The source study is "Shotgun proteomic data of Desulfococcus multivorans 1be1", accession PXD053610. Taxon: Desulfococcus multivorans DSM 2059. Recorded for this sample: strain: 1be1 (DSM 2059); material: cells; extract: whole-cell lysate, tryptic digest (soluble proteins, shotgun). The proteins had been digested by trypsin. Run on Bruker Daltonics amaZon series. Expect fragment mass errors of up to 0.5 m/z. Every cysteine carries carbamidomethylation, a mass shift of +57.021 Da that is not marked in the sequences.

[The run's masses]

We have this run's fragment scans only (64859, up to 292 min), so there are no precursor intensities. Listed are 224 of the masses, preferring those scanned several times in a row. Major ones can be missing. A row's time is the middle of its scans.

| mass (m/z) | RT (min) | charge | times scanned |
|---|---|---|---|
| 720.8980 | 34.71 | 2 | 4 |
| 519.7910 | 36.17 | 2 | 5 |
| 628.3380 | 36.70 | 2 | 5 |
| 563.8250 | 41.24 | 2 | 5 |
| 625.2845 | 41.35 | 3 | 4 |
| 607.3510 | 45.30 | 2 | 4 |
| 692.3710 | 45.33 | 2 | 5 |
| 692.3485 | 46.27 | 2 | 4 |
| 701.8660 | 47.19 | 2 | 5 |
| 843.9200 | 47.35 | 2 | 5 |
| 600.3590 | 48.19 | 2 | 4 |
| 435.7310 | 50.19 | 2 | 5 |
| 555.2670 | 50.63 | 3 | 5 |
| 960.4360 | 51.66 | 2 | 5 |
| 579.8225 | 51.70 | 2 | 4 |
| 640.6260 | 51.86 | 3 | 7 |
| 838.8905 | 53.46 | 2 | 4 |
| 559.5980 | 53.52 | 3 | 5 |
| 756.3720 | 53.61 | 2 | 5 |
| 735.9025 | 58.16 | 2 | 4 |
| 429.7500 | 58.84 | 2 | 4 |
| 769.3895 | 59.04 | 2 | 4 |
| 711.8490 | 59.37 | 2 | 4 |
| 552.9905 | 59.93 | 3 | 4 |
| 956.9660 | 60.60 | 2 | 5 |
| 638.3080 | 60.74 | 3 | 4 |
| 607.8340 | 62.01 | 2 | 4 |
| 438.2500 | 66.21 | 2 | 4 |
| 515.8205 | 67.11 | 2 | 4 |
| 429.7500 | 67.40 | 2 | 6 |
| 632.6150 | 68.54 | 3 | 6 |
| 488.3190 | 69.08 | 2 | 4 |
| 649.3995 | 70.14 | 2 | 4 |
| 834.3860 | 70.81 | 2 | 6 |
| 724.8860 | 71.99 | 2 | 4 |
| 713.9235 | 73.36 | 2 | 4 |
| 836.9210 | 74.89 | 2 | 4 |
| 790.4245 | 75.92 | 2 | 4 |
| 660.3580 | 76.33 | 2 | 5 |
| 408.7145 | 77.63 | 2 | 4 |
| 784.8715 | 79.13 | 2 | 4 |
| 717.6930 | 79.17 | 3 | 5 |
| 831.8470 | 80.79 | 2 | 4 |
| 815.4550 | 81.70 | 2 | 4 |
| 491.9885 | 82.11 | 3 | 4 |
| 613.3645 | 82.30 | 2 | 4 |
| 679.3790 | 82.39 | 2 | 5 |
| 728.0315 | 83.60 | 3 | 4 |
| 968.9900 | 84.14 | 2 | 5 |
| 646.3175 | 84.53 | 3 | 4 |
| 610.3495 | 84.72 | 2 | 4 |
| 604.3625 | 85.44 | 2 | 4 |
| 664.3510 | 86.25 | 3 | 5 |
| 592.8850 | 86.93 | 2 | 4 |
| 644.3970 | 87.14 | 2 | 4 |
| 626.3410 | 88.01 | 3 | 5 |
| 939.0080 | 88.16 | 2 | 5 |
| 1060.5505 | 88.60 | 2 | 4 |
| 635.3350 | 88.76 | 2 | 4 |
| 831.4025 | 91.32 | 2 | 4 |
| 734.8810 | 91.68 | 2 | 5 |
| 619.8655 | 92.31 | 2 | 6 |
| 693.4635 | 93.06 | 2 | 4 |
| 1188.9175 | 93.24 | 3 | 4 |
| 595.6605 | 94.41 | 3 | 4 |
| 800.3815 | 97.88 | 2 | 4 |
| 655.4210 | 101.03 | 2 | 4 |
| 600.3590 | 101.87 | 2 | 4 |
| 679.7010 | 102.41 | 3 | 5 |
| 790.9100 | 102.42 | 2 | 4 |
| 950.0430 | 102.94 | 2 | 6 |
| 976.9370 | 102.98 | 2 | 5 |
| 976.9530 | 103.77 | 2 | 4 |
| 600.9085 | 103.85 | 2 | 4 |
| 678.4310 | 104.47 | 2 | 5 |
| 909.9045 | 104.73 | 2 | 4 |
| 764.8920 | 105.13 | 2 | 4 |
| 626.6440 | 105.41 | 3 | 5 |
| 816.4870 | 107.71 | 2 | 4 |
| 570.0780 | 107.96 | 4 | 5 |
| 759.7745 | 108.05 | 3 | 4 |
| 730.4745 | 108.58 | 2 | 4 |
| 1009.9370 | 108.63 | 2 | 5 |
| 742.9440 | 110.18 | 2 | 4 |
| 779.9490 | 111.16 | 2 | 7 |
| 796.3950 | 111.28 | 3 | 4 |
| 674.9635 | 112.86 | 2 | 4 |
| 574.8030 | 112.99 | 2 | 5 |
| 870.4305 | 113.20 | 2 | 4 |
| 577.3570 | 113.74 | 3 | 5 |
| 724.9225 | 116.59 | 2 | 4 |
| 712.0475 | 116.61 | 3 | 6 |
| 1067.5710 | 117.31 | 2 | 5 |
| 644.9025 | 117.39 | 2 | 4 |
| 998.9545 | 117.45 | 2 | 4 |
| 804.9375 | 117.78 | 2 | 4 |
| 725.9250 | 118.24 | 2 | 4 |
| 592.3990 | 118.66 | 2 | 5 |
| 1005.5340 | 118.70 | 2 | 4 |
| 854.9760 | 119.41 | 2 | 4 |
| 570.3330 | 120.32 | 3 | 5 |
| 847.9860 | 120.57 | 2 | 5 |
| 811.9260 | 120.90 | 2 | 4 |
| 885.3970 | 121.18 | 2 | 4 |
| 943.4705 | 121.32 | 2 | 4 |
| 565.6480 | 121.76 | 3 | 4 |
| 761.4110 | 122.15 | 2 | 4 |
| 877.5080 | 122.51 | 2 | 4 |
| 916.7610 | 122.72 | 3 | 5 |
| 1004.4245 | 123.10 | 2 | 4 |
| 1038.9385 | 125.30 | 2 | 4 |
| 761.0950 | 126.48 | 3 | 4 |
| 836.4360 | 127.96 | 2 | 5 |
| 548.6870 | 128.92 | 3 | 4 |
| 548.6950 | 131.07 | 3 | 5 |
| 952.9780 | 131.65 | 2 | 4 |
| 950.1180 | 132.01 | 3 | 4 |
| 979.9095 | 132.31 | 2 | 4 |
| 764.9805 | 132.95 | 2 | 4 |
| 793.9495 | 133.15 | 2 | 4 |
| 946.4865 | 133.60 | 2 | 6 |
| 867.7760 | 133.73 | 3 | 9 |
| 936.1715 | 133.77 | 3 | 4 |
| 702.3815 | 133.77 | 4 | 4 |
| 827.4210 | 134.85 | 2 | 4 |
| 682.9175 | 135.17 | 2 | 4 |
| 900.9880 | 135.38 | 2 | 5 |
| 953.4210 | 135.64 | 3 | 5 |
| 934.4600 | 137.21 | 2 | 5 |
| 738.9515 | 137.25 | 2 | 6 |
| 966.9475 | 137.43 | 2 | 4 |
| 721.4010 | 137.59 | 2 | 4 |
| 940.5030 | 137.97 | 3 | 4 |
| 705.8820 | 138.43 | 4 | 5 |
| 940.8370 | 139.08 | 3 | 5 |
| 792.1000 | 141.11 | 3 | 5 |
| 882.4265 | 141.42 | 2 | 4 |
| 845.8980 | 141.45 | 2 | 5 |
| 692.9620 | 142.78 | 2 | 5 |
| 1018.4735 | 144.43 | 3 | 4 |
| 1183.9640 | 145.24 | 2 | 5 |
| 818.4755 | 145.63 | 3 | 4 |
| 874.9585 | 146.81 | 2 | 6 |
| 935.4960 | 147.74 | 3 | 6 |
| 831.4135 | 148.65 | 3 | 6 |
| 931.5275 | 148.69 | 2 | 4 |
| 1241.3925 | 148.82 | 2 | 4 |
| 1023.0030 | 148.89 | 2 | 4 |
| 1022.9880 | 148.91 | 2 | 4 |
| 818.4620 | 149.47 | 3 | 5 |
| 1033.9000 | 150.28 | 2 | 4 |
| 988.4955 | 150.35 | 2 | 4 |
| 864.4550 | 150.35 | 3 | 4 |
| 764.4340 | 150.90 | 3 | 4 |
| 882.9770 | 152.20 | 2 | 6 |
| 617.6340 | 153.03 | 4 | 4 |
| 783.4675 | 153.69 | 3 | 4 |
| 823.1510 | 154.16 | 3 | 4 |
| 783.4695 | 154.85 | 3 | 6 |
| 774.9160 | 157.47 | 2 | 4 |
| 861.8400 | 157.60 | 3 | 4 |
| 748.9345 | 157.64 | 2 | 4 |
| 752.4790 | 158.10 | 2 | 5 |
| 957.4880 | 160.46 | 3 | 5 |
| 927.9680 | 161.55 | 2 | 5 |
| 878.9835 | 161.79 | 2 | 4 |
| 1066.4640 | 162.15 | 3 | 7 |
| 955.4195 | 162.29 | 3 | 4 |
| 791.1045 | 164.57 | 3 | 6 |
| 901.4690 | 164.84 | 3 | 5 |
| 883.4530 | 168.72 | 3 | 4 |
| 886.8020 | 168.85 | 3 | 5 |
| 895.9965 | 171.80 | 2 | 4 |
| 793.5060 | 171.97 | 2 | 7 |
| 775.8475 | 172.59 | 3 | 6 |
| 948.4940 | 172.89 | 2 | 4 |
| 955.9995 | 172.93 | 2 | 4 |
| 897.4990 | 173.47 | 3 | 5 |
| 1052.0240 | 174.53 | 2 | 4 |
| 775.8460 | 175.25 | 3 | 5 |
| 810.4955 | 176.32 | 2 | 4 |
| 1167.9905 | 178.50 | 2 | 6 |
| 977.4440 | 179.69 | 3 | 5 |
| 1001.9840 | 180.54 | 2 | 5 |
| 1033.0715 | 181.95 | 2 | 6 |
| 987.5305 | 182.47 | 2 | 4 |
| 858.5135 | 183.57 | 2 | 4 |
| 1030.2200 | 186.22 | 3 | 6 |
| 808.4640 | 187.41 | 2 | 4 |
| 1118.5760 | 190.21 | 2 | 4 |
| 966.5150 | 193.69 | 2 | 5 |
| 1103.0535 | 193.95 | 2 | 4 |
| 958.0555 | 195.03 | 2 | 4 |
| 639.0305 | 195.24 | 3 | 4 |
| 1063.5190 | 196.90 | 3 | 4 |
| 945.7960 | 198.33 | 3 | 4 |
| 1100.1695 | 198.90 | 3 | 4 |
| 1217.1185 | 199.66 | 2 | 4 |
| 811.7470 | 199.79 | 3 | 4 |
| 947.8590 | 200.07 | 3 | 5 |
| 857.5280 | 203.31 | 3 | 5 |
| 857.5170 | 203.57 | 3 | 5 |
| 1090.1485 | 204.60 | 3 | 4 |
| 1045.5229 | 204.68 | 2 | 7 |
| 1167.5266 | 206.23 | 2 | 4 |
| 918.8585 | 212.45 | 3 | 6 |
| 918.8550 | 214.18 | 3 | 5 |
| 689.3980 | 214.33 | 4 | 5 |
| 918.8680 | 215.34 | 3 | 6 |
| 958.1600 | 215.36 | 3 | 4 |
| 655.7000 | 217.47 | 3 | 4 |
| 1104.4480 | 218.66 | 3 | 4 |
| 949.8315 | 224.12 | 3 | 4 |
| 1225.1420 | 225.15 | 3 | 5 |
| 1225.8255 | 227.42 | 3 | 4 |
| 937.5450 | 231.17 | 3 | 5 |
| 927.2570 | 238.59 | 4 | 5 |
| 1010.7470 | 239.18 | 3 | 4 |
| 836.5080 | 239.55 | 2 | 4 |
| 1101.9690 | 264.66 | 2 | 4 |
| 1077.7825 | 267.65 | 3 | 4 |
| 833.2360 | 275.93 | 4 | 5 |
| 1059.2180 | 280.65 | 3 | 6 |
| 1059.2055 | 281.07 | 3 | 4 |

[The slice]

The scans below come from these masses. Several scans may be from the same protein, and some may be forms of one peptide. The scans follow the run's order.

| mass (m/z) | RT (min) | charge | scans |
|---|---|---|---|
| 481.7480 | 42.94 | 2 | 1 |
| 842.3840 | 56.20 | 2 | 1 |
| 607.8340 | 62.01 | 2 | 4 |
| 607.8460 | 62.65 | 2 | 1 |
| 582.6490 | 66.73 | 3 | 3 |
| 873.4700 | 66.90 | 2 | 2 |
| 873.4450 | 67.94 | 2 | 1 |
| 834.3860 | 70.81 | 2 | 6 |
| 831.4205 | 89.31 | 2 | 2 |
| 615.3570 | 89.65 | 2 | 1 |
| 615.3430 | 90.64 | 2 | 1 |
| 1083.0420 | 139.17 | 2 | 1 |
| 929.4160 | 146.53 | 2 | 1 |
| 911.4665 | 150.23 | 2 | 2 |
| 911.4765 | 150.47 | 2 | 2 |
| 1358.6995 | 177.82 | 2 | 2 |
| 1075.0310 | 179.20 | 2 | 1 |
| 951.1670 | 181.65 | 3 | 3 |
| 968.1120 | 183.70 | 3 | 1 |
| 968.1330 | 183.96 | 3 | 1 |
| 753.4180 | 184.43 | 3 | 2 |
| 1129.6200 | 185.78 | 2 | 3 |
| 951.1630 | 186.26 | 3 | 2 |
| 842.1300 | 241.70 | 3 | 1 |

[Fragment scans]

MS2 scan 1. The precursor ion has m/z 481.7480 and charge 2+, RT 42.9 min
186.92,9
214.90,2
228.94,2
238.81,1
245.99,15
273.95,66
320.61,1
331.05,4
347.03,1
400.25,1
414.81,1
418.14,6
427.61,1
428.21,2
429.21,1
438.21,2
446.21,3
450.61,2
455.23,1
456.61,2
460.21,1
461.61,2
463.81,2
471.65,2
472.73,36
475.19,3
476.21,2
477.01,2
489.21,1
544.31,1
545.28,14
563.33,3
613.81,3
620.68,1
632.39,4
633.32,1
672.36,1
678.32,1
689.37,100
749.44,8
Sequence: SWGSPTVTK, 0.98
From: Chaperonin GroEL (groEL, S7TX77)
Ion assignments:
* 245.99 = a2
* 273.95 = b2
* 331.05 = b3
* 418.14 = b4
* 472.73 = p-H2O 2+
* 545.28 = y5
* 632.39 = y6
* 633.32 = y6 M+1
* 689.37 = y7

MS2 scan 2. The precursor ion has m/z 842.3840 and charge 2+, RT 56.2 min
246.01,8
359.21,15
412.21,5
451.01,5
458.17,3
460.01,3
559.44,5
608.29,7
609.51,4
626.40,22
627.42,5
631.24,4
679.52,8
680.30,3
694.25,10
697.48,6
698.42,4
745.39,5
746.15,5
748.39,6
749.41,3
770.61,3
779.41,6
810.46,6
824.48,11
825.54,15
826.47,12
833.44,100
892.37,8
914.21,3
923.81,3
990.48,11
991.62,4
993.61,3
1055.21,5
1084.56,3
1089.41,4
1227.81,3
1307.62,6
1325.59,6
Sequence: TSDM[Oxidation]AGDGTTTATVLAR, 0.90
From: Chaperonin GroEL (groEL, S7TX77)
Ion assignments:
* 246.01 = y2
* 359.21 = y3
* 451.01 = b4
* 458.17 = y4
* 559.44 = y5
* 694.25 = b7
* 748.39 = y15 2+
* 833.44 = p-H2O 2+
* 990.48 = y10
* 991.62 = y10 M+1
* 1307.62 = b14-H2O
* 1325.59 = b14

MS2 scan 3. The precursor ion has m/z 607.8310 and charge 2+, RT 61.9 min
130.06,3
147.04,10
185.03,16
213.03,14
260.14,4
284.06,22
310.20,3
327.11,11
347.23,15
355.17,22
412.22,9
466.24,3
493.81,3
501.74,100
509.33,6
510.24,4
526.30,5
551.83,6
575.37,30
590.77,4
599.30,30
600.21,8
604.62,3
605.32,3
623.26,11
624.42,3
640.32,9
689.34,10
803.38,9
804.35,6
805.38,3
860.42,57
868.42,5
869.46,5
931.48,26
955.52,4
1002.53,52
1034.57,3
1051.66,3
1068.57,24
Sequence: LVAAGNNPMSIK, 0.99
From: Chaperonin GroEL (groEL, S7TX77)
Ion assignments:
* 130.06 = y1-NH3
* 147.04 = y1
* 185.03 = a2
* 213.03 = b2
* 260.14 = y2
* 284.06 = b3
* 327.11 = a4
* 347.23 = y3
* 355.17 = b4
* 412.22 = b5
* 466.24 = y9 2+
* 501.74 = y10 2+
* 509.33 = b6-NH3
* 526.30 = b6
* 575.37 = y5
* 599.30 = p-H2O 2+
* 623.26 = b7-NH3
* 624.42 = b7-NH3 M+1
* 640.32 = b7
* 689.34 = y6
* 803.38 = y7
* 804.35 = y7 M+1
* 860.42 = y8
* 868.42 = b9
* 931.48 = y9
* 955.52 = b10
* 1002.53 = y10
* 1051.66 = b11-NH3
* 1068.57 = b11

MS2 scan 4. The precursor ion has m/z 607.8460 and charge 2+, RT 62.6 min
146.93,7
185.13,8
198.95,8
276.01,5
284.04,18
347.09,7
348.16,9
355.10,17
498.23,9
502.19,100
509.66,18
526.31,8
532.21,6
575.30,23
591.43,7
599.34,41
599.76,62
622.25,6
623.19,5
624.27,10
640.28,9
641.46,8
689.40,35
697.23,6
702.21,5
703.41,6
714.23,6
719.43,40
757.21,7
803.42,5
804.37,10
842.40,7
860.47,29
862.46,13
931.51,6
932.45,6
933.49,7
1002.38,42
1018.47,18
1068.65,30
The same precursor as scan 3. Shared peaks include that scan's y3, y5, y6, y7, y8, y9, y10 and y10 2+.
Sequence: LVAAGNNPMSIK, 0.99
From: Chaperonin GroEL (groEL, S7TX77)
Ion assignments:
* 146.93 = y1
* 185.13 = a2
* 284.04 = b3
* 347.09 = y3
* 355.10 = b4
* 498.23 = a6
* 502.19 = y10 2+
* 526.31 = b6
* 575.30 = y5
* 599.76 = p-NH3 2+
* 622.25 = b7-H2O
* 640.28 = b7
* 689.40 = y6
* 719.43 = b8-H2O
* 803.42 = y7
* 842.40 = y8-H2O
* 860.47 = y8
* 931.51 = y9
* 1002.38 = y10
* 1068.65 = b11

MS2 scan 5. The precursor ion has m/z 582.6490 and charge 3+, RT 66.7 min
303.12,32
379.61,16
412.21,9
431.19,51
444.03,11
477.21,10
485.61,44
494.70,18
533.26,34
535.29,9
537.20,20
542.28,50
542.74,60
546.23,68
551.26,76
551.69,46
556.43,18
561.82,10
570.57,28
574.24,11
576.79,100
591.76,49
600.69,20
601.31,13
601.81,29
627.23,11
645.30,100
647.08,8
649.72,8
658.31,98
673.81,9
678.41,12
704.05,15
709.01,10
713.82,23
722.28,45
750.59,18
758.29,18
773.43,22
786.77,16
Sequence: ISIDKDNTTIVDGAGAR, 0.99
From: Chaperonin GroEL (groEL, S7TX77)
Ion assignments:
* 303.12 = y3
* 379.61 = y8 2+
* 431.19 = y5
* 494.70 = b9 2+
* 546.23 = y6
* 551.26 = b10 2+
* 576.79 = p-H2O 3+
* 600.69 = b11 2+
* 627.23 = y7-H2O
* 645.30 = y7
* 658.31 = b12 2+
* 722.28 = b14 2+
* 758.29 = y8
* 773.43 = y15 2+

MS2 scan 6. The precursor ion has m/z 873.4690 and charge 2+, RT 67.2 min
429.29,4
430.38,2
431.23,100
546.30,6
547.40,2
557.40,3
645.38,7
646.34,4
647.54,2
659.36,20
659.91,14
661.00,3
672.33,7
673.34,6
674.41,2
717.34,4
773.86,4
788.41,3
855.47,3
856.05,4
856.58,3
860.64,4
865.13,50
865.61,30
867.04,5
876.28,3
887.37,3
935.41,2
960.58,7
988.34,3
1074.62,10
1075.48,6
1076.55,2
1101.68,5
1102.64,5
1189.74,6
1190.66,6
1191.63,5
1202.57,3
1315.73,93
Same neutral mass as scan 5, at another charge and at about the same time. Shared peaks include that scan's y5, y6 and y7.
Sequence: ISIDKDNTTIVDGAGAR, 0.99
From: Chaperonin GroEL (groEL, S7TX77)
Ion assignments:
* 429.29 = b4
* 431.23 = y5
* 546.30 = y6
* 547.40 = y6 M+1
* 557.40 = b5
* 645.38 = y7
* 646.34 = y7 M+1
* 659.36 = y13 2+
* 672.33 = b6
* 887.37 = b8
* 1074.62 = y11
* 1075.48 = y11 M+1
* 1101.68 = b10
* 1102.64 = b10 M+1
* 1189.74 = y12
* 1315.73 = b12

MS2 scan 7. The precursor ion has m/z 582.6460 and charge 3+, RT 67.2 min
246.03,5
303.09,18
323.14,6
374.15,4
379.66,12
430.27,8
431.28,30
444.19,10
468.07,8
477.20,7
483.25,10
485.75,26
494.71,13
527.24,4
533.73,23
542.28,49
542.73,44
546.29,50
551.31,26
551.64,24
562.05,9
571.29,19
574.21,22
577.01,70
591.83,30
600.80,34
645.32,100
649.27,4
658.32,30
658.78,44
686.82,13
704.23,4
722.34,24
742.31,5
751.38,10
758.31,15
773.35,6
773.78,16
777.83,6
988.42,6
Same neutral mass as scan 6, at another charge and at about the same time. The peaks in common include scan 6's y5, y6 and y7.
Sequence: ISIDKDNTTIVDGAGAR, 0.99
From: Chaperonin GroEL (groEL, S7TX77)
Ion assignments:
* 246.03 = y2
* 303.09 = y3
* 323.14 = y7 2+
* 374.15 = y4
* 379.66 = y8 2+
* 430.27 = y9 2+
* 431.28 = y5
* 444.19 = b8 2+
* 485.75 = b9-H2O 2+
* 494.71 = b9 2+
* 542.28 = b10-H2O 2+
* 546.29 = y6
* 551.31 = b10 2+
* 577.01 = p-H2O 3+
* 591.83 = b11-H2O 2+
* 600.80 = b11 2+
* 645.32 = y7
* 649.27 = b12-H2O 2+
* 658.78 = b12 2+
* 686.82 = b13 2+
* 722.34 = b14 2+
* 758.31 = y8
* 773.78 = y15 2+
* 988.42 = b9

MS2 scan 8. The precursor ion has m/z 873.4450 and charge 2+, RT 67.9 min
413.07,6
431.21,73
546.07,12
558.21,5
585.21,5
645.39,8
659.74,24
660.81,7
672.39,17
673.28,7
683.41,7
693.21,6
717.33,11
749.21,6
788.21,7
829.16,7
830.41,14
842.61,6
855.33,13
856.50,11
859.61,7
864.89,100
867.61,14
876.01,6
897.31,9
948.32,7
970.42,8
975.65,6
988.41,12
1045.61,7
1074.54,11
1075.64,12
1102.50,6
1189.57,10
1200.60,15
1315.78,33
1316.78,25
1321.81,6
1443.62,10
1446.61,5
Same neutral mass as scan 7, at another charge. Recurring here: that scan's b9, y5, y6 and y7.
Sequence: ISIDKDNTTIVDGAGAR, 0.99
From: Chaperonin GroEL (groEL, S7TX77)
Ion assignments:
* 413.07 = y5-H2O
* 431.21 = y5
* 546.07 = y6
* 645.39 = y7
* 659.74 = y13 2+
* 672.39 = b6
* 673.28 = b6 M+1
* 717.33 = y14 2+
* 842.61 = y9-NH3
* 970.42 = b9-H2O
* 988.41 = b9
* 1074.54 = y11
* 1189.57 = y12
* 1200.60 = b11
* 1315.78 = b12
* 1316.78 = b12 M+1
* 1443.62 = b14

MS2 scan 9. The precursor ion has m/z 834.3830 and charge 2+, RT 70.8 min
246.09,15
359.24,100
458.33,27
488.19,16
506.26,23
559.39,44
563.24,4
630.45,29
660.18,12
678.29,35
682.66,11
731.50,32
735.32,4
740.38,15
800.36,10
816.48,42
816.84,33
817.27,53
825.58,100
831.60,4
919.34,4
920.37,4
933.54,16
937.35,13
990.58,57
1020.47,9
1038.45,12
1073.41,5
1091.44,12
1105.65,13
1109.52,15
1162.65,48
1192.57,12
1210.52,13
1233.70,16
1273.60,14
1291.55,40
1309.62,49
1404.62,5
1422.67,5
Against scan 2, this peptide measures about 16.00 Da lighter. Shared peaks include scan 2's y2, y3, y4, y5 and y10. Moved by the same mass, divided by the ion's charge: that scan's b7 to 678.29, b14 to 1309.62, y15 2+ to 740.38.
Sequence: TSDMAGDGTTTATVLAR, 0.99
From: Chaperonin GroEL (groEL, S7TX77)
Ion assignments:
* 246.09 = y2
* 359.24 = y3
* 458.33 = y4
* 488.19 = b5-H2O
* 506.26 = b5
* 559.39 = y5
* 563.24 = b6
* 630.45 = y6
* 660.18 = b7-H2O
* 678.29 = b7
* 731.50 = y7
* 735.32 = b8
* 740.38 = y15 2+
* 825.58 = p-H2O 2+
* 919.34 = b10-H2O
* 933.54 = y9
* 937.35 = b10
* 990.58 = y10
* 1020.47 = b11-H2O
* 1038.45 = b11
* 1091.44 = b12-H2O
* 1105.65 = y11
* 1109.52 = b12
* 1162.65 = y12
* 1192.57 = b13-H2O
* 1210.52 = b13
* 1233.70 = y13
* 1291.55 = b14-H2O
* 1309.62 = b14
* 1404.62 = b15-H2O
* 1422.67 = b15

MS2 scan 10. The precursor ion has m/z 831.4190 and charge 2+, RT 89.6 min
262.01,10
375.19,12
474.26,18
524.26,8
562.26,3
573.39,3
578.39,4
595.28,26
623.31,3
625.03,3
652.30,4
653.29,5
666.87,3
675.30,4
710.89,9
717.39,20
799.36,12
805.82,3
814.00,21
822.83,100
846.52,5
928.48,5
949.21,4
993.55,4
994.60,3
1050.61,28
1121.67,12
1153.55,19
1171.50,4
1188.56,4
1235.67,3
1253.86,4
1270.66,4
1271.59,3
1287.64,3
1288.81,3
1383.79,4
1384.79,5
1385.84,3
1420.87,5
Sequence: QIANNAGFEGSVVIDK, 0.99
From: Chaperonin GroEL (groEL, S7TX77)
Ion assignments:
* 262.01 = y2
* 375.19 = y3
* 474.26 = y4
* 524.26 = b5-NH3
* 573.39 = y5
* 595.28 = b6-NH3
* 652.30 = b7-NH3
* 675.30 = y13 2+
* 710.89 = y14 2+
* 717.39 = y7
* 799.36 = b8-NH3
* 822.83 = p-H2O 2+
* 846.52 = y8
* 928.48 = b9-NH3
* 993.55 = y9
* 994.60 = y9 M+1
* 1050.61 = y10
* 1121.67 = y11
* 1171.50 = b12-NH3
* 1188.56 = b12
* 1235.67 = y12
* 1270.66 = b13-NH3
* 1271.59 = b13-NH3 M+1
* 1287.64 = b13
* 1288.81 = b13 M+1
* 1383.79 = b14-NH3
* 1420.87 = y14

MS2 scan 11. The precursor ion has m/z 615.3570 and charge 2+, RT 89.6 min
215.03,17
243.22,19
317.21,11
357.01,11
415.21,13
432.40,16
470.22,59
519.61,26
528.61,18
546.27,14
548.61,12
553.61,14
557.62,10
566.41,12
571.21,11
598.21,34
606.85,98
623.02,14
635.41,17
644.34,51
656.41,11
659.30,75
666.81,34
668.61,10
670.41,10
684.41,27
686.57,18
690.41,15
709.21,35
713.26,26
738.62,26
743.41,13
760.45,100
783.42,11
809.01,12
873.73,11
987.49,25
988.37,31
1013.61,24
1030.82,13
Sequence: LENITINDLGK, 0.99
From: Chaperonin GroEL (groEL, S7TX77)
Ion assignments:
* 215.03 = a2
* 243.22 = b2
* 317.21 = y3
* 415.21 = y4-NH3
* 470.22 = b4
* 546.27 = y5
* 571.21 = b5
* 656.41 = a6
* 659.30 = y6
* 684.41 = b6
* 743.41 = y7-NH3
* 760.45 = y7
* 987.49 = y9

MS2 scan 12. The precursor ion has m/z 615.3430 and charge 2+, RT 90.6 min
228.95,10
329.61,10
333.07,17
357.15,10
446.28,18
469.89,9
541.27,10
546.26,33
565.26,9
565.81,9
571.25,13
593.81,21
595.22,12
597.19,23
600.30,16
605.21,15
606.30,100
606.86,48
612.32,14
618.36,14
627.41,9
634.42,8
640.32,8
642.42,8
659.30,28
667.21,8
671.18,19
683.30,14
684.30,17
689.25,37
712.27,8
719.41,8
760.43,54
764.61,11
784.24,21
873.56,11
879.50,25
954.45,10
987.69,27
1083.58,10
Same precursor as scan 11. Recurring here: that scan's b5, b6, y5, y6 and y7.
Sequence: LENITINDLGK, 0.99
From: Chaperonin GroEL (groEL, S7TX77)
Ion assignments:
* 357.15 = b3
* 546.26 = y5
* 571.25 = b5
* 606.30 = p-H2O 2+
* 642.42 = y6-NH3
* 659.30 = y6
* 684.30 = b6
* 760.43 = y7
* 873.56 = y8
* 1083.58 = b10

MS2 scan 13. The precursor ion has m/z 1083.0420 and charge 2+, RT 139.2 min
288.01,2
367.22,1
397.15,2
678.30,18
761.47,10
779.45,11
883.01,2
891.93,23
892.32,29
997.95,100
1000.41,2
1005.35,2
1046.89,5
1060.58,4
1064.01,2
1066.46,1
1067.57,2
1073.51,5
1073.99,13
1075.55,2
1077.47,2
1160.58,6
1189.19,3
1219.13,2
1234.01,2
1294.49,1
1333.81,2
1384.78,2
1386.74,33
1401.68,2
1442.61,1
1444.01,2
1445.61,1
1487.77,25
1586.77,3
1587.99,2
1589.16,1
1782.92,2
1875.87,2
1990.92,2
Sequence: VAPDPVVTPEPTETELAMLR, 0.90
From: Coenzyme A transferase (dsmv_2388, S7TTS3)
Ion assignments:
* 288.01 = y2
* 678.30 = b7
* 761.47 = b8-H2O
* 779.45 = b8
* 883.01 = y16-H2O 2+
* 892.32 = y16 2+
* 997.95 = y18 2+
* 1073.99 = p-H2O 2+
* 1160.58 = y10
* 1386.74 = y12
* 1487.77 = y13
* 1586.77 = y14
* 1990.92 = b19

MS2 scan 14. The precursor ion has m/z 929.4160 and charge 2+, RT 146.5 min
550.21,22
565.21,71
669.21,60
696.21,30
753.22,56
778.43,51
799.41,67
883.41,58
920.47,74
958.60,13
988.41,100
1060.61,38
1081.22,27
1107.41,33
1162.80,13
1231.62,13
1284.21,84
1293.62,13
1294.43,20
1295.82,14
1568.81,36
Sequence: SMETTLDVVEGMQFDR, 0.90
From: Chaperonin GroEL (groEL, S7TX77)
Ion assignments:
* 550.21 = b5
* 565.21 = y4
* 696.21 = y5
* 753.22 = y6
* 778.43 = b7
* 920.47 = p-H2O 2+
* 958.60 = b9-H2O
* 1162.80 = b11
* 1293.62 = b12
* 1568.81 = b14

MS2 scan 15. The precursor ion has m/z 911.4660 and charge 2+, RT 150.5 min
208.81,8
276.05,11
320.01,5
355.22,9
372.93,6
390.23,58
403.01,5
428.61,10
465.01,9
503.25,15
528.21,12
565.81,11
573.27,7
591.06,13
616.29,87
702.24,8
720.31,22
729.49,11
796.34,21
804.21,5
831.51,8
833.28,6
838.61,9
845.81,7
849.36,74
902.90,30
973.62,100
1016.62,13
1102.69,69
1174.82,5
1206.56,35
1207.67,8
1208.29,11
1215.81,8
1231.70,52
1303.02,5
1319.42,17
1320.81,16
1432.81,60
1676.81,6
Sequence: MVCSLEEPFILINEK, 0.99
From: Chaperonin GroEL (groEL, S7TX77)
Ion assignments:
* 276.05 = y2
* 390.23 = y3
* 503.25 = y4
* 573.27 = b5-H2O
* 616.29 = y5
* 702.24 = b6-H2O
* 720.31 = b6
* 729.49 = y6
* 796.34 = y13 2+
* 845.81 = y14 2+
* 849.36 = b7
* 973.62 = y8
* 1102.69 = y9
* 1206.56 = b10
* 1207.67 = b10 M+1
* 1231.70 = y10
* 1432.81 = b12

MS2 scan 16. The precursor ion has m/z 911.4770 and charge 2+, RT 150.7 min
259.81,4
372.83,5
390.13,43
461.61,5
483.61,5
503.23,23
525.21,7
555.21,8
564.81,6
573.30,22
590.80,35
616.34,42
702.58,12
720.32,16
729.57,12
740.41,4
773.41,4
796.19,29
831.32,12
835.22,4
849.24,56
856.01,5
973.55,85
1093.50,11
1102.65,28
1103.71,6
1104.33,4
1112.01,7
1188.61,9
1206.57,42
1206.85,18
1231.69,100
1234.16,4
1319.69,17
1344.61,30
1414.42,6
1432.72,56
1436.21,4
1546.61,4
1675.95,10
The same precursor as scan 15 and at about the same time. The peaks in common include scan 15's y3, y4, y5, y6, y8, y9, y10 and y13 2+.
Sequence: MVCSLEEPFILINEK, 0.99
From: Chaperonin GroEL (groEL, S7TX77)
Ion assignments:
* 390.13 = y3
* 503.23 = y4
* 573.30 = b5-H2O
* 616.34 = y5
* 720.32 = b6
* 729.57 = y6
* 796.19 = y13 2+
* 831.32 = b7-H2O
* 849.24 = b7
* 973.55 = y8
* 1093.50 = b9
* 1102.65 = y9
* 1103.71 = y9 M+1
* 1188.61 = b10-H2O
* 1206.57 = b10
* 1231.69 = y10
* 1319.69 = b11
* 1344.61 = y11
* 1432.72 = b12
* 1675.95 = b14

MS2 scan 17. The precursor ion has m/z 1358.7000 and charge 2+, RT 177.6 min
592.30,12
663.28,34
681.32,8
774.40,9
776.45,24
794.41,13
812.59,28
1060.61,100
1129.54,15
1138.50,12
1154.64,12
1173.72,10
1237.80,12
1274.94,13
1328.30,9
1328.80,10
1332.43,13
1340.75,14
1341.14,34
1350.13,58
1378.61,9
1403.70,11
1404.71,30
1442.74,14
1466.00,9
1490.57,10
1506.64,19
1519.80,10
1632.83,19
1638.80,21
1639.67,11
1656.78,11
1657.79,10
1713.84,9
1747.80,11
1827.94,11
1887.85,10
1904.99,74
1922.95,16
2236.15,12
Sequence: EIAQVGTISANNDETIGNIIAEAMNK, 0.99
From: Chaperonin GroEL (groEL, S7TX77)
Ion assignments:
* 592.30 = y5
* 663.28 = y6
* 681.32 = b7-H2O
* 776.45 = y7
* 794.41 = b8-H2O
* 812.59 = b8
* 1060.61 = y10
* 1173.72 = y11
* 1237.80 = y24 2+
* 1350.13 = p-H2O 2+
* 1403.70 = y13
* 1442.74 = b14
* 1632.83 = y15
* 1638.80 = b16-H2O
* 1639.67 = b16-H2O M+1
* 1656.78 = b16
* 1657.79 = b16 M+1
* 1713.84 = b17
* 1827.94 = b18
* 1887.85 = y18-NH3
* 1904.99 = y18
* 1922.95 = b19-H2O
* 2236.15 = b22-H2O

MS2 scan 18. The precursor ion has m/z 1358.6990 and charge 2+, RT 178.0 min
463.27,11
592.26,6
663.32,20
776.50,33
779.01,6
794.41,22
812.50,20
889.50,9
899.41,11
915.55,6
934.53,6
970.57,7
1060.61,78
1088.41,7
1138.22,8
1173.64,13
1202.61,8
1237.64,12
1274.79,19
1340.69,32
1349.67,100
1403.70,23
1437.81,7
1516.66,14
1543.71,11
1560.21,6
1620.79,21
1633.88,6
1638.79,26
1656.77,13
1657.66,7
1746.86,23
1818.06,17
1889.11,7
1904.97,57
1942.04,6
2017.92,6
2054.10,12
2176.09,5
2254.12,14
Same precursor as scan 17 and at about the same time. The peaks in common include that scan's y5, y6, y7, y10, y11, y13, y18 and y24 2+.
Sequence: EIAQVGTISANNDETIGNIIAEAMNK, 0.99
From: Chaperonin GroEL (groEL, S7TX77)
Ion assignments:
* 463.27 = y4
* 592.26 = y5
* 663.32 = y6
* 776.50 = y7
* 794.41 = b8-H2O
* 812.50 = b8
* 889.50 = y8
* 899.41 = b9
* 970.57 = b10
* 1060.61 = y10
* 1088.41 = y21 2+
* 1138.22 = y22 2+
* 1173.64 = y11
* 1237.64 = y24 2+
* 1274.79 = y12
* 1349.67 = p-H2O 2+
* 1403.70 = y13
* 1543.71 = b15
* 1638.79 = b16-H2O
* 1656.77 = b16
* 1657.66 = b16 M+1
* 1746.86 = y16
* 1818.06 = y17
* 1904.97 = y18
* 2017.92 = y19
* 2054.10 = b20
* 2176.09 = y21
* 2254.12 = b22

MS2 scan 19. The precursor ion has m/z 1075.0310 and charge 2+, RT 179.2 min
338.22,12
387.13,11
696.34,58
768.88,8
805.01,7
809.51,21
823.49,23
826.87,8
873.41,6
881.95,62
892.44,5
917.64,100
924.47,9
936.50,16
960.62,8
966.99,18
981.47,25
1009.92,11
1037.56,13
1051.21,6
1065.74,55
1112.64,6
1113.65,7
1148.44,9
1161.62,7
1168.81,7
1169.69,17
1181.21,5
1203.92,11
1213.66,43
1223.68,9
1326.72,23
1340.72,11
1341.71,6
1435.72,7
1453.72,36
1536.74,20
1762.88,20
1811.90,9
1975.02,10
Sequence: DTVAPEPILTMGDLPNFYR, 0.99
From: Coenzyme A transferase (dsmv_2388, S7TTS3)
Ion assignments:
* 338.22 = y2
* 387.13 = b4
* 696.34 = y5
* 768.88 = y13 2+
* 809.51 = y6
* 823.49 = b8
* 881.95 = y15 2+
* 917.64 = y16 2+
* 924.47 = y7
* 936.50 = b9
* 966.99 = y17 2+
* 981.47 = y8
* 1037.56 = b10
* 1065.74 = p-H2O 2+
* 1112.64 = y9
* 1213.66 = y10
* 1326.72 = y11
* 1340.72 = b13
* 1341.71 = b13 M+1
* 1435.72 = b14-H2O
* 1453.72 = b14
* 1536.74 = y13
* 1762.88 = y15
* 1811.90 = b17
* 1975.02 = b18

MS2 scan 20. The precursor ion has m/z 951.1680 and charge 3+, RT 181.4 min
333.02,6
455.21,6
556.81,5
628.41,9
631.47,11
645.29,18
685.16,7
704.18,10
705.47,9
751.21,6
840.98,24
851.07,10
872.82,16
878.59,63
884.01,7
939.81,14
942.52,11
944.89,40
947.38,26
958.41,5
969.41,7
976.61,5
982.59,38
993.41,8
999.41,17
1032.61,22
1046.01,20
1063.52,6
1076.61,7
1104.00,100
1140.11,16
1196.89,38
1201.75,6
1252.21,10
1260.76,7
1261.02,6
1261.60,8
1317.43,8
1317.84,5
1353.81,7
Sequence: FALQNAGSVASLMLTTEAMVADKPEEK, 0.60
From: Chaperonin GroEL (groEL, S7TX77), if the peptide is right
Ion assignments:
* 628.41 = b6-NH3
* 645.29 = b6
* 840.98 = y24 3+
* 878.59 = y25 3+
* 942.52 = b10-NH3
* 947.38 = y17 2+
* 982.59 = y18 2+
* 1104.00 = y21 2+
* 1196.89 = y23 2+
* 1260.76 = y24 2+
* 1317.43 = y25 2+

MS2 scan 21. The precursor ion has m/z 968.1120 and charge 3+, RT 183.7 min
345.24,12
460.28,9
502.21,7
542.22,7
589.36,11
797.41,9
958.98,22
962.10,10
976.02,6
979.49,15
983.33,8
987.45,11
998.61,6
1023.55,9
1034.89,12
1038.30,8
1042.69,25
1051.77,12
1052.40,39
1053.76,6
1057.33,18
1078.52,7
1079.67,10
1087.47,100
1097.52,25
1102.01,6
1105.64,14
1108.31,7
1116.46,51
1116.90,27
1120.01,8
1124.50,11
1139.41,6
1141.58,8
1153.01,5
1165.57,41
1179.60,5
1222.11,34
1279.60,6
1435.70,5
Sequence: SSEGAMGFNAATDTYEDLIEAGVIDPTK, 0.90
From: Chaperonin GroEL (groEL, S7TX77)
Ion assignments:
* 345.24 = y3
* 460.28 = y4
* 962.10 = p-H2O 3+
* 976.02 = y18 2+
* 987.45 = b19 2+
* 1023.55 = b11
* 1042.69 = y10
* 1052.40 = b20 2+
* 1078.52 = b21-H2O 2+
* 1087.47 = b21 2+
* 1116.46 = b22 2+
* 1124.50 = b12
* 1165.57 = b23 2+
* 1222.11 = b24 2+
* 1279.60 = b25 2+

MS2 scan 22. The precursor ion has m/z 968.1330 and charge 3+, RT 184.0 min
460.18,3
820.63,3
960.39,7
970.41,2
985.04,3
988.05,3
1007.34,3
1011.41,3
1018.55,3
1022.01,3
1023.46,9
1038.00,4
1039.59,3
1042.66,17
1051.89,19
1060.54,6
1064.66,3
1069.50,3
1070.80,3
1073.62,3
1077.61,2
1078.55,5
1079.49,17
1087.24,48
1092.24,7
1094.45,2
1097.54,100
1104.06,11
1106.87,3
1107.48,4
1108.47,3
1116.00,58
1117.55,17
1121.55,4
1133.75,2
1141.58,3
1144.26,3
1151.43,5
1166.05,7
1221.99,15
The same precursor as scan 21 and at about the same time. Recurring here: scan 21's b11, b21 2+, b22 2+, b24 2+, y4 and y10.
Sequence: SSEGAMGFNAATDTYEDLIEAGVIDPTK, 0.60
From: Chaperonin GroEL (groEL, S7TX77), if the peptide is right
Ion assignments:
* 460.18 = y4
* 1011.41 = y19 2+
* 1023.46 = b11
* 1042.66 = y10
* 1051.89 = b20 2+
* 1087.24 = b21 2+
* 1116.00 = b22 2+
* 1221.99 = b24 2+

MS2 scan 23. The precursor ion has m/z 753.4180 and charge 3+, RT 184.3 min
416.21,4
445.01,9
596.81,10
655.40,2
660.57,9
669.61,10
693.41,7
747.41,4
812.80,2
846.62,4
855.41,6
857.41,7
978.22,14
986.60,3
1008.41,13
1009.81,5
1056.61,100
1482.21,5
Sequence: AMLEDIAILTGGQVVSEDIGVK, 0.90
From: Chaperonin GroEL (groEL, S7TX77)
Ion assignments:
* 416.21 = y4
* 445.01 = b4
* 655.40 = b6-H2O
* 660.57 = y6
* 846.62 = y8
* 855.41 = b17-H2O 2+
* 857.41 = b8
* 978.22 = b19 2+
* 1056.61 = b21 2+

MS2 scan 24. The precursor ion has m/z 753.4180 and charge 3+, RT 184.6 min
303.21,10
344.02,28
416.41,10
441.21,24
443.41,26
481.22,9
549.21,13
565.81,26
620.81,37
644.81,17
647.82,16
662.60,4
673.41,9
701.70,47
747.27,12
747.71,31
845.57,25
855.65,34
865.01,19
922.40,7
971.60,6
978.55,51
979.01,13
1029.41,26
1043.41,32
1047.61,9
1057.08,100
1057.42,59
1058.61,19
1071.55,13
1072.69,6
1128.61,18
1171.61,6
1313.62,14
Sequence: AMLEDIAILTGGQVVSEDIGVK, 0.90
From: Chaperonin GroEL (groEL, S7TX77)
Ion assignments:
* 303.21 = y3
* 416.41 = y4
* 565.81 = y11 2+
* 644.81 = y13 2+
* 673.41 = b6
* 701.70 = y14 2+
* 747.27 = y7 or b15-H2O 2+
* 747.71 = p-H2O 3+
* 855.65 = b17-H2O 2+
* 922.40 = b18 2+
* 978.55 = b19 2+
* 1047.61 = b21-H2O 2+
* 1071.55 = b10
* 1072.69 = b10 M+1
* 1128.61 = b11
* 1313.62 = b13

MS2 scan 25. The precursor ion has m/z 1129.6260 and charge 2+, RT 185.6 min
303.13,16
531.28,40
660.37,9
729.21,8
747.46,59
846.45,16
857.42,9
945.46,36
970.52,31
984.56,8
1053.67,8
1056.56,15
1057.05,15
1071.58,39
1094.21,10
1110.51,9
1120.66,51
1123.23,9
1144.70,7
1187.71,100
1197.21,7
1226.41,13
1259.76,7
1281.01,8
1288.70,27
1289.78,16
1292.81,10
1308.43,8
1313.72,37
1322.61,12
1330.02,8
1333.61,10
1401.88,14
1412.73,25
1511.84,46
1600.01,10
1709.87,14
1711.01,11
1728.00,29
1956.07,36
Same neutral mass as scan 23, in a different charge state. Recurring here: that scan's b8, y6 and y8.
Sequence: AMLEDIAILTGGQVVSEDIGVK, 0.90
From: Chaperonin GroEL (groEL, S7TX77)
Ion assignments:
* 303.13 = y3
* 531.28 = y5
* 660.37 = y6
* 729.21 = y7-H2O
* 747.46 = y7
* 846.45 = y8
* 857.42 = b8
* 945.46 = y9
* 970.52 = b9
* 1053.67 = b10-H2O
* 1056.56 = y10-NH3
* 1071.58 = b10
* 1094.21 = y21 2+
* 1110.51 = b11-H2O
* 1120.66 = p-H2O 2+
* 1187.71 = y12
* 1288.70 = y13
* 1289.78 = y13 M+1
* 1313.72 = b13
* 1401.88 = y14
* 1412.73 = b14
* 1511.84 = b15
* 1709.87 = b17-H2O
* 1711.01 = b17-H2O M+1
* 1728.00 = b17
* 1956.07 = b19

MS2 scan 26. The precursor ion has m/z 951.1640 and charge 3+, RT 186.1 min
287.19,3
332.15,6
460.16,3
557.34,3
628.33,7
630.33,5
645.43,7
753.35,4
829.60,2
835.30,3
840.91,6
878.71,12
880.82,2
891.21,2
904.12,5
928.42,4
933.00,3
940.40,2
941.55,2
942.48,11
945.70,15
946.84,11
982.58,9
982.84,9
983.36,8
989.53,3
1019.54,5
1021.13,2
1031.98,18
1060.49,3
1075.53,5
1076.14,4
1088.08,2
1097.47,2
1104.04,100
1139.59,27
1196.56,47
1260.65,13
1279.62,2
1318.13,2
Sequence: FALQNAGSVASLMLTTEAMVADKPEEK, 0.90
From: Chaperonin GroEL (groEL, S7TX77)
Ion assignments:
* 332.15 = b3
* 460.16 = b4
* 557.34 = b5-NH3
* 628.33 = b6-NH3
* 630.33 = y5
* 645.43 = b6
* 840.91 = y24 3+
* 878.71 = y25 3+
* 941.55 = b10-H2O
* 942.48 = b10-NH3
* 982.84 = y18 2+
* 1031.98 = y19 2+
* 1075.53 = y20 2+
* 1104.04 = y21 2+
* 1139.59 = y22 2+
* 1196.56 = y23 2+
* 1260.65 = y24 2+
* 1279.62 = b25-H2O 2+

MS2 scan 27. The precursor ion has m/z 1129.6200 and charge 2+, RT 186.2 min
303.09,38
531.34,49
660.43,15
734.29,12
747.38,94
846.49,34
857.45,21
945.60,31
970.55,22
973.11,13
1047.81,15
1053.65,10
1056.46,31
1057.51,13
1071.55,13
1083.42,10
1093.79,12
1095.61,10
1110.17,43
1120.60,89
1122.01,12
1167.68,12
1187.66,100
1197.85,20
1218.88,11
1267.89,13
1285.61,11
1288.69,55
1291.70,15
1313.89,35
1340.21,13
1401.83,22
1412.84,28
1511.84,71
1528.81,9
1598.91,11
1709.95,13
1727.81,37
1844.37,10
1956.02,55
The same neutral mass as scan 23, in a different charge state, but 2 min later. Shared peaks include that scan's b8, y6 and y8.
Sequence: AMLEDIAILTGGQVVSEDIGVK, 0.90
From: Chaperonin GroEL (groEL, S7TX77)
Ion assignments:
* 303.09 = y3
* 531.34 = y5
* 660.43 = y6
* 747.38 = y7
* 846.49 = y8
* 857.45 = b8
* 945.60 = y9
* 970.55 = b9
* 1053.65 = b10-H2O
* 1071.55 = b10
* 1120.60 = p-H2O 2+
* 1167.68 = b12-H2O
* 1187.66 = y12
* 1285.61 = a13
* 1288.69 = y13
* 1313.89 = b13
* 1401.83 = y14
* 1412.84 = b14
* 1511.84 = b15
* 1598.91 = b16
* 1709.95 = b17-H2O
* 1727.81 = b17
* 1956.02 = b19

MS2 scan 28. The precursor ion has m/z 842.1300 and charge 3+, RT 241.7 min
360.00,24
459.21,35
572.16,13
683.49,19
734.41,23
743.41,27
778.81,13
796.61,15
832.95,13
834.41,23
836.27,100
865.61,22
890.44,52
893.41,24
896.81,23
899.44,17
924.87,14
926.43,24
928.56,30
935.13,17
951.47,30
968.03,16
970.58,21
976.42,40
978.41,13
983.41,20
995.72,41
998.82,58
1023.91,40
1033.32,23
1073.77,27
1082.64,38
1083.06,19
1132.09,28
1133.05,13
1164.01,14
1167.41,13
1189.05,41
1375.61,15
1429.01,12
Sequence: MGRPLVIIAEDVDGEALATLVVNK picked at isotope +1, 0.90
From: Chaperonin GroEL (groEL, S7TX77)
Ion assignments:
* 360.00 = y3
* 459.21 = y4
* 572.16 = y5
* 834.41 = b16 2+
* 890.44 = b17 2+
* 926.43 = b18 2+ or y18-H2O 2+
* 928.56 = y9
* 951.47 = b9
* 976.42 = b19 2+
* 1023.91 = b20-H2O 2+
* 1033.32 = b20 2+
* 1073.77 = b21-H2O 2+
* 1082.64 = b21 2+
* 1132.09 = b22 2+
* 1189.05 = b23 2+

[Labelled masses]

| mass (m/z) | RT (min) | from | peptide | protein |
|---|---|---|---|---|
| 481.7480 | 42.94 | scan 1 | SWGSPTVTK | groEL |
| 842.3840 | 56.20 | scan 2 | TSDM[Oxidation]AGDGTTTATVLAR | groEL |
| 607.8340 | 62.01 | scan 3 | LVAAGNNPMSIK | groEL |
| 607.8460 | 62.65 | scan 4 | LVAAGNNPMSIK | groEL |
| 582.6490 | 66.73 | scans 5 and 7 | ISIDKDNTTIVDGAGAR | groEL |
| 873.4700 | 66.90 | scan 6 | ISIDKDNTTIVDGAGAR | groEL |
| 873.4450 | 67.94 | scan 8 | ISIDKDNTTIVDGAGAR | groEL |
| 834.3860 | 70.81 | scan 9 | TSDMAGDGTTTATVLAR | groEL |
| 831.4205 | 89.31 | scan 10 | QIANNAGFEGSVVIDK | groEL |
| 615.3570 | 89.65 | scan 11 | LENITINDLGK | groEL |
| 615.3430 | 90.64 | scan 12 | LENITINDLGK | groEL |
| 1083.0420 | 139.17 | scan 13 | VAPDPVVTPEPTETELAMLR | Coenzyme A transferase (S7TTS3) |
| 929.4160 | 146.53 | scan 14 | SMETTLDVVEGMQFDR | groEL |
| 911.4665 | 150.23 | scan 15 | MVCSLEEPFILINEK | groEL |
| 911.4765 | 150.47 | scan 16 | MVCSLEEPFILINEK | groEL |
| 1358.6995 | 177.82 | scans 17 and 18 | EIAQVGTISANNDETIGNIIAEAMNK | groEL |
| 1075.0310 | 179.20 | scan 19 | DTVAPEPILTMGDLPNFYR | Coenzyme A transferase (S7TTS3) |
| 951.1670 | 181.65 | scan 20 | FALQNAGSVASLMLTTEAMVADKPEEK (uncertain) | groEL, if the peptide is right |
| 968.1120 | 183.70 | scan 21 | SSEGAMGFNAATDTYEDLIEAGVIDPTK | groEL |
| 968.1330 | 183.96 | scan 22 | SSEGAMGFNAATDTYEDLIEAGVIDPTK (uncertain) | groEL, if the peptide is right |
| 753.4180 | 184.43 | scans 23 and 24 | AMLEDIAILTGGQVVSEDIGVK | groEL |
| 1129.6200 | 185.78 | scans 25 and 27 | AMLEDIAILTGGQVVSEDIGVK | groEL |
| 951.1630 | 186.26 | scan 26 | FALQNAGSVASLMLTTEAMVADKPEEK | groEL |
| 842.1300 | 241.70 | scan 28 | MGRPLVIIAEDVDGEALATLVVNK picked at isotope +1 | groEL |

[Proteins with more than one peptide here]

- Scans 1, 2, 3, 4, 5, 6, 7, 8, 9, 10, 11, 12, 14, 15, 16, 17, 18, 21, 23, 24, 25, 26, 27 and 28: 13 peptides of Chaperonin GroEL (groEL, S7TX77). These scans cover residues 42-50, 80-96, 105-116, 142-167, 181-196, 210-224, 242-265, 286-318, 322-338, 451-466, 469-496 and 500-526 of its 549 residues. Scans 20 and 22 may belong here too.
- Scans 13 and 19: 2 peptides of Coenzyme A transferase (dsmv_2388, S7TTS3). These scans cover residues 61-79 and 228-247 of its 258 residues.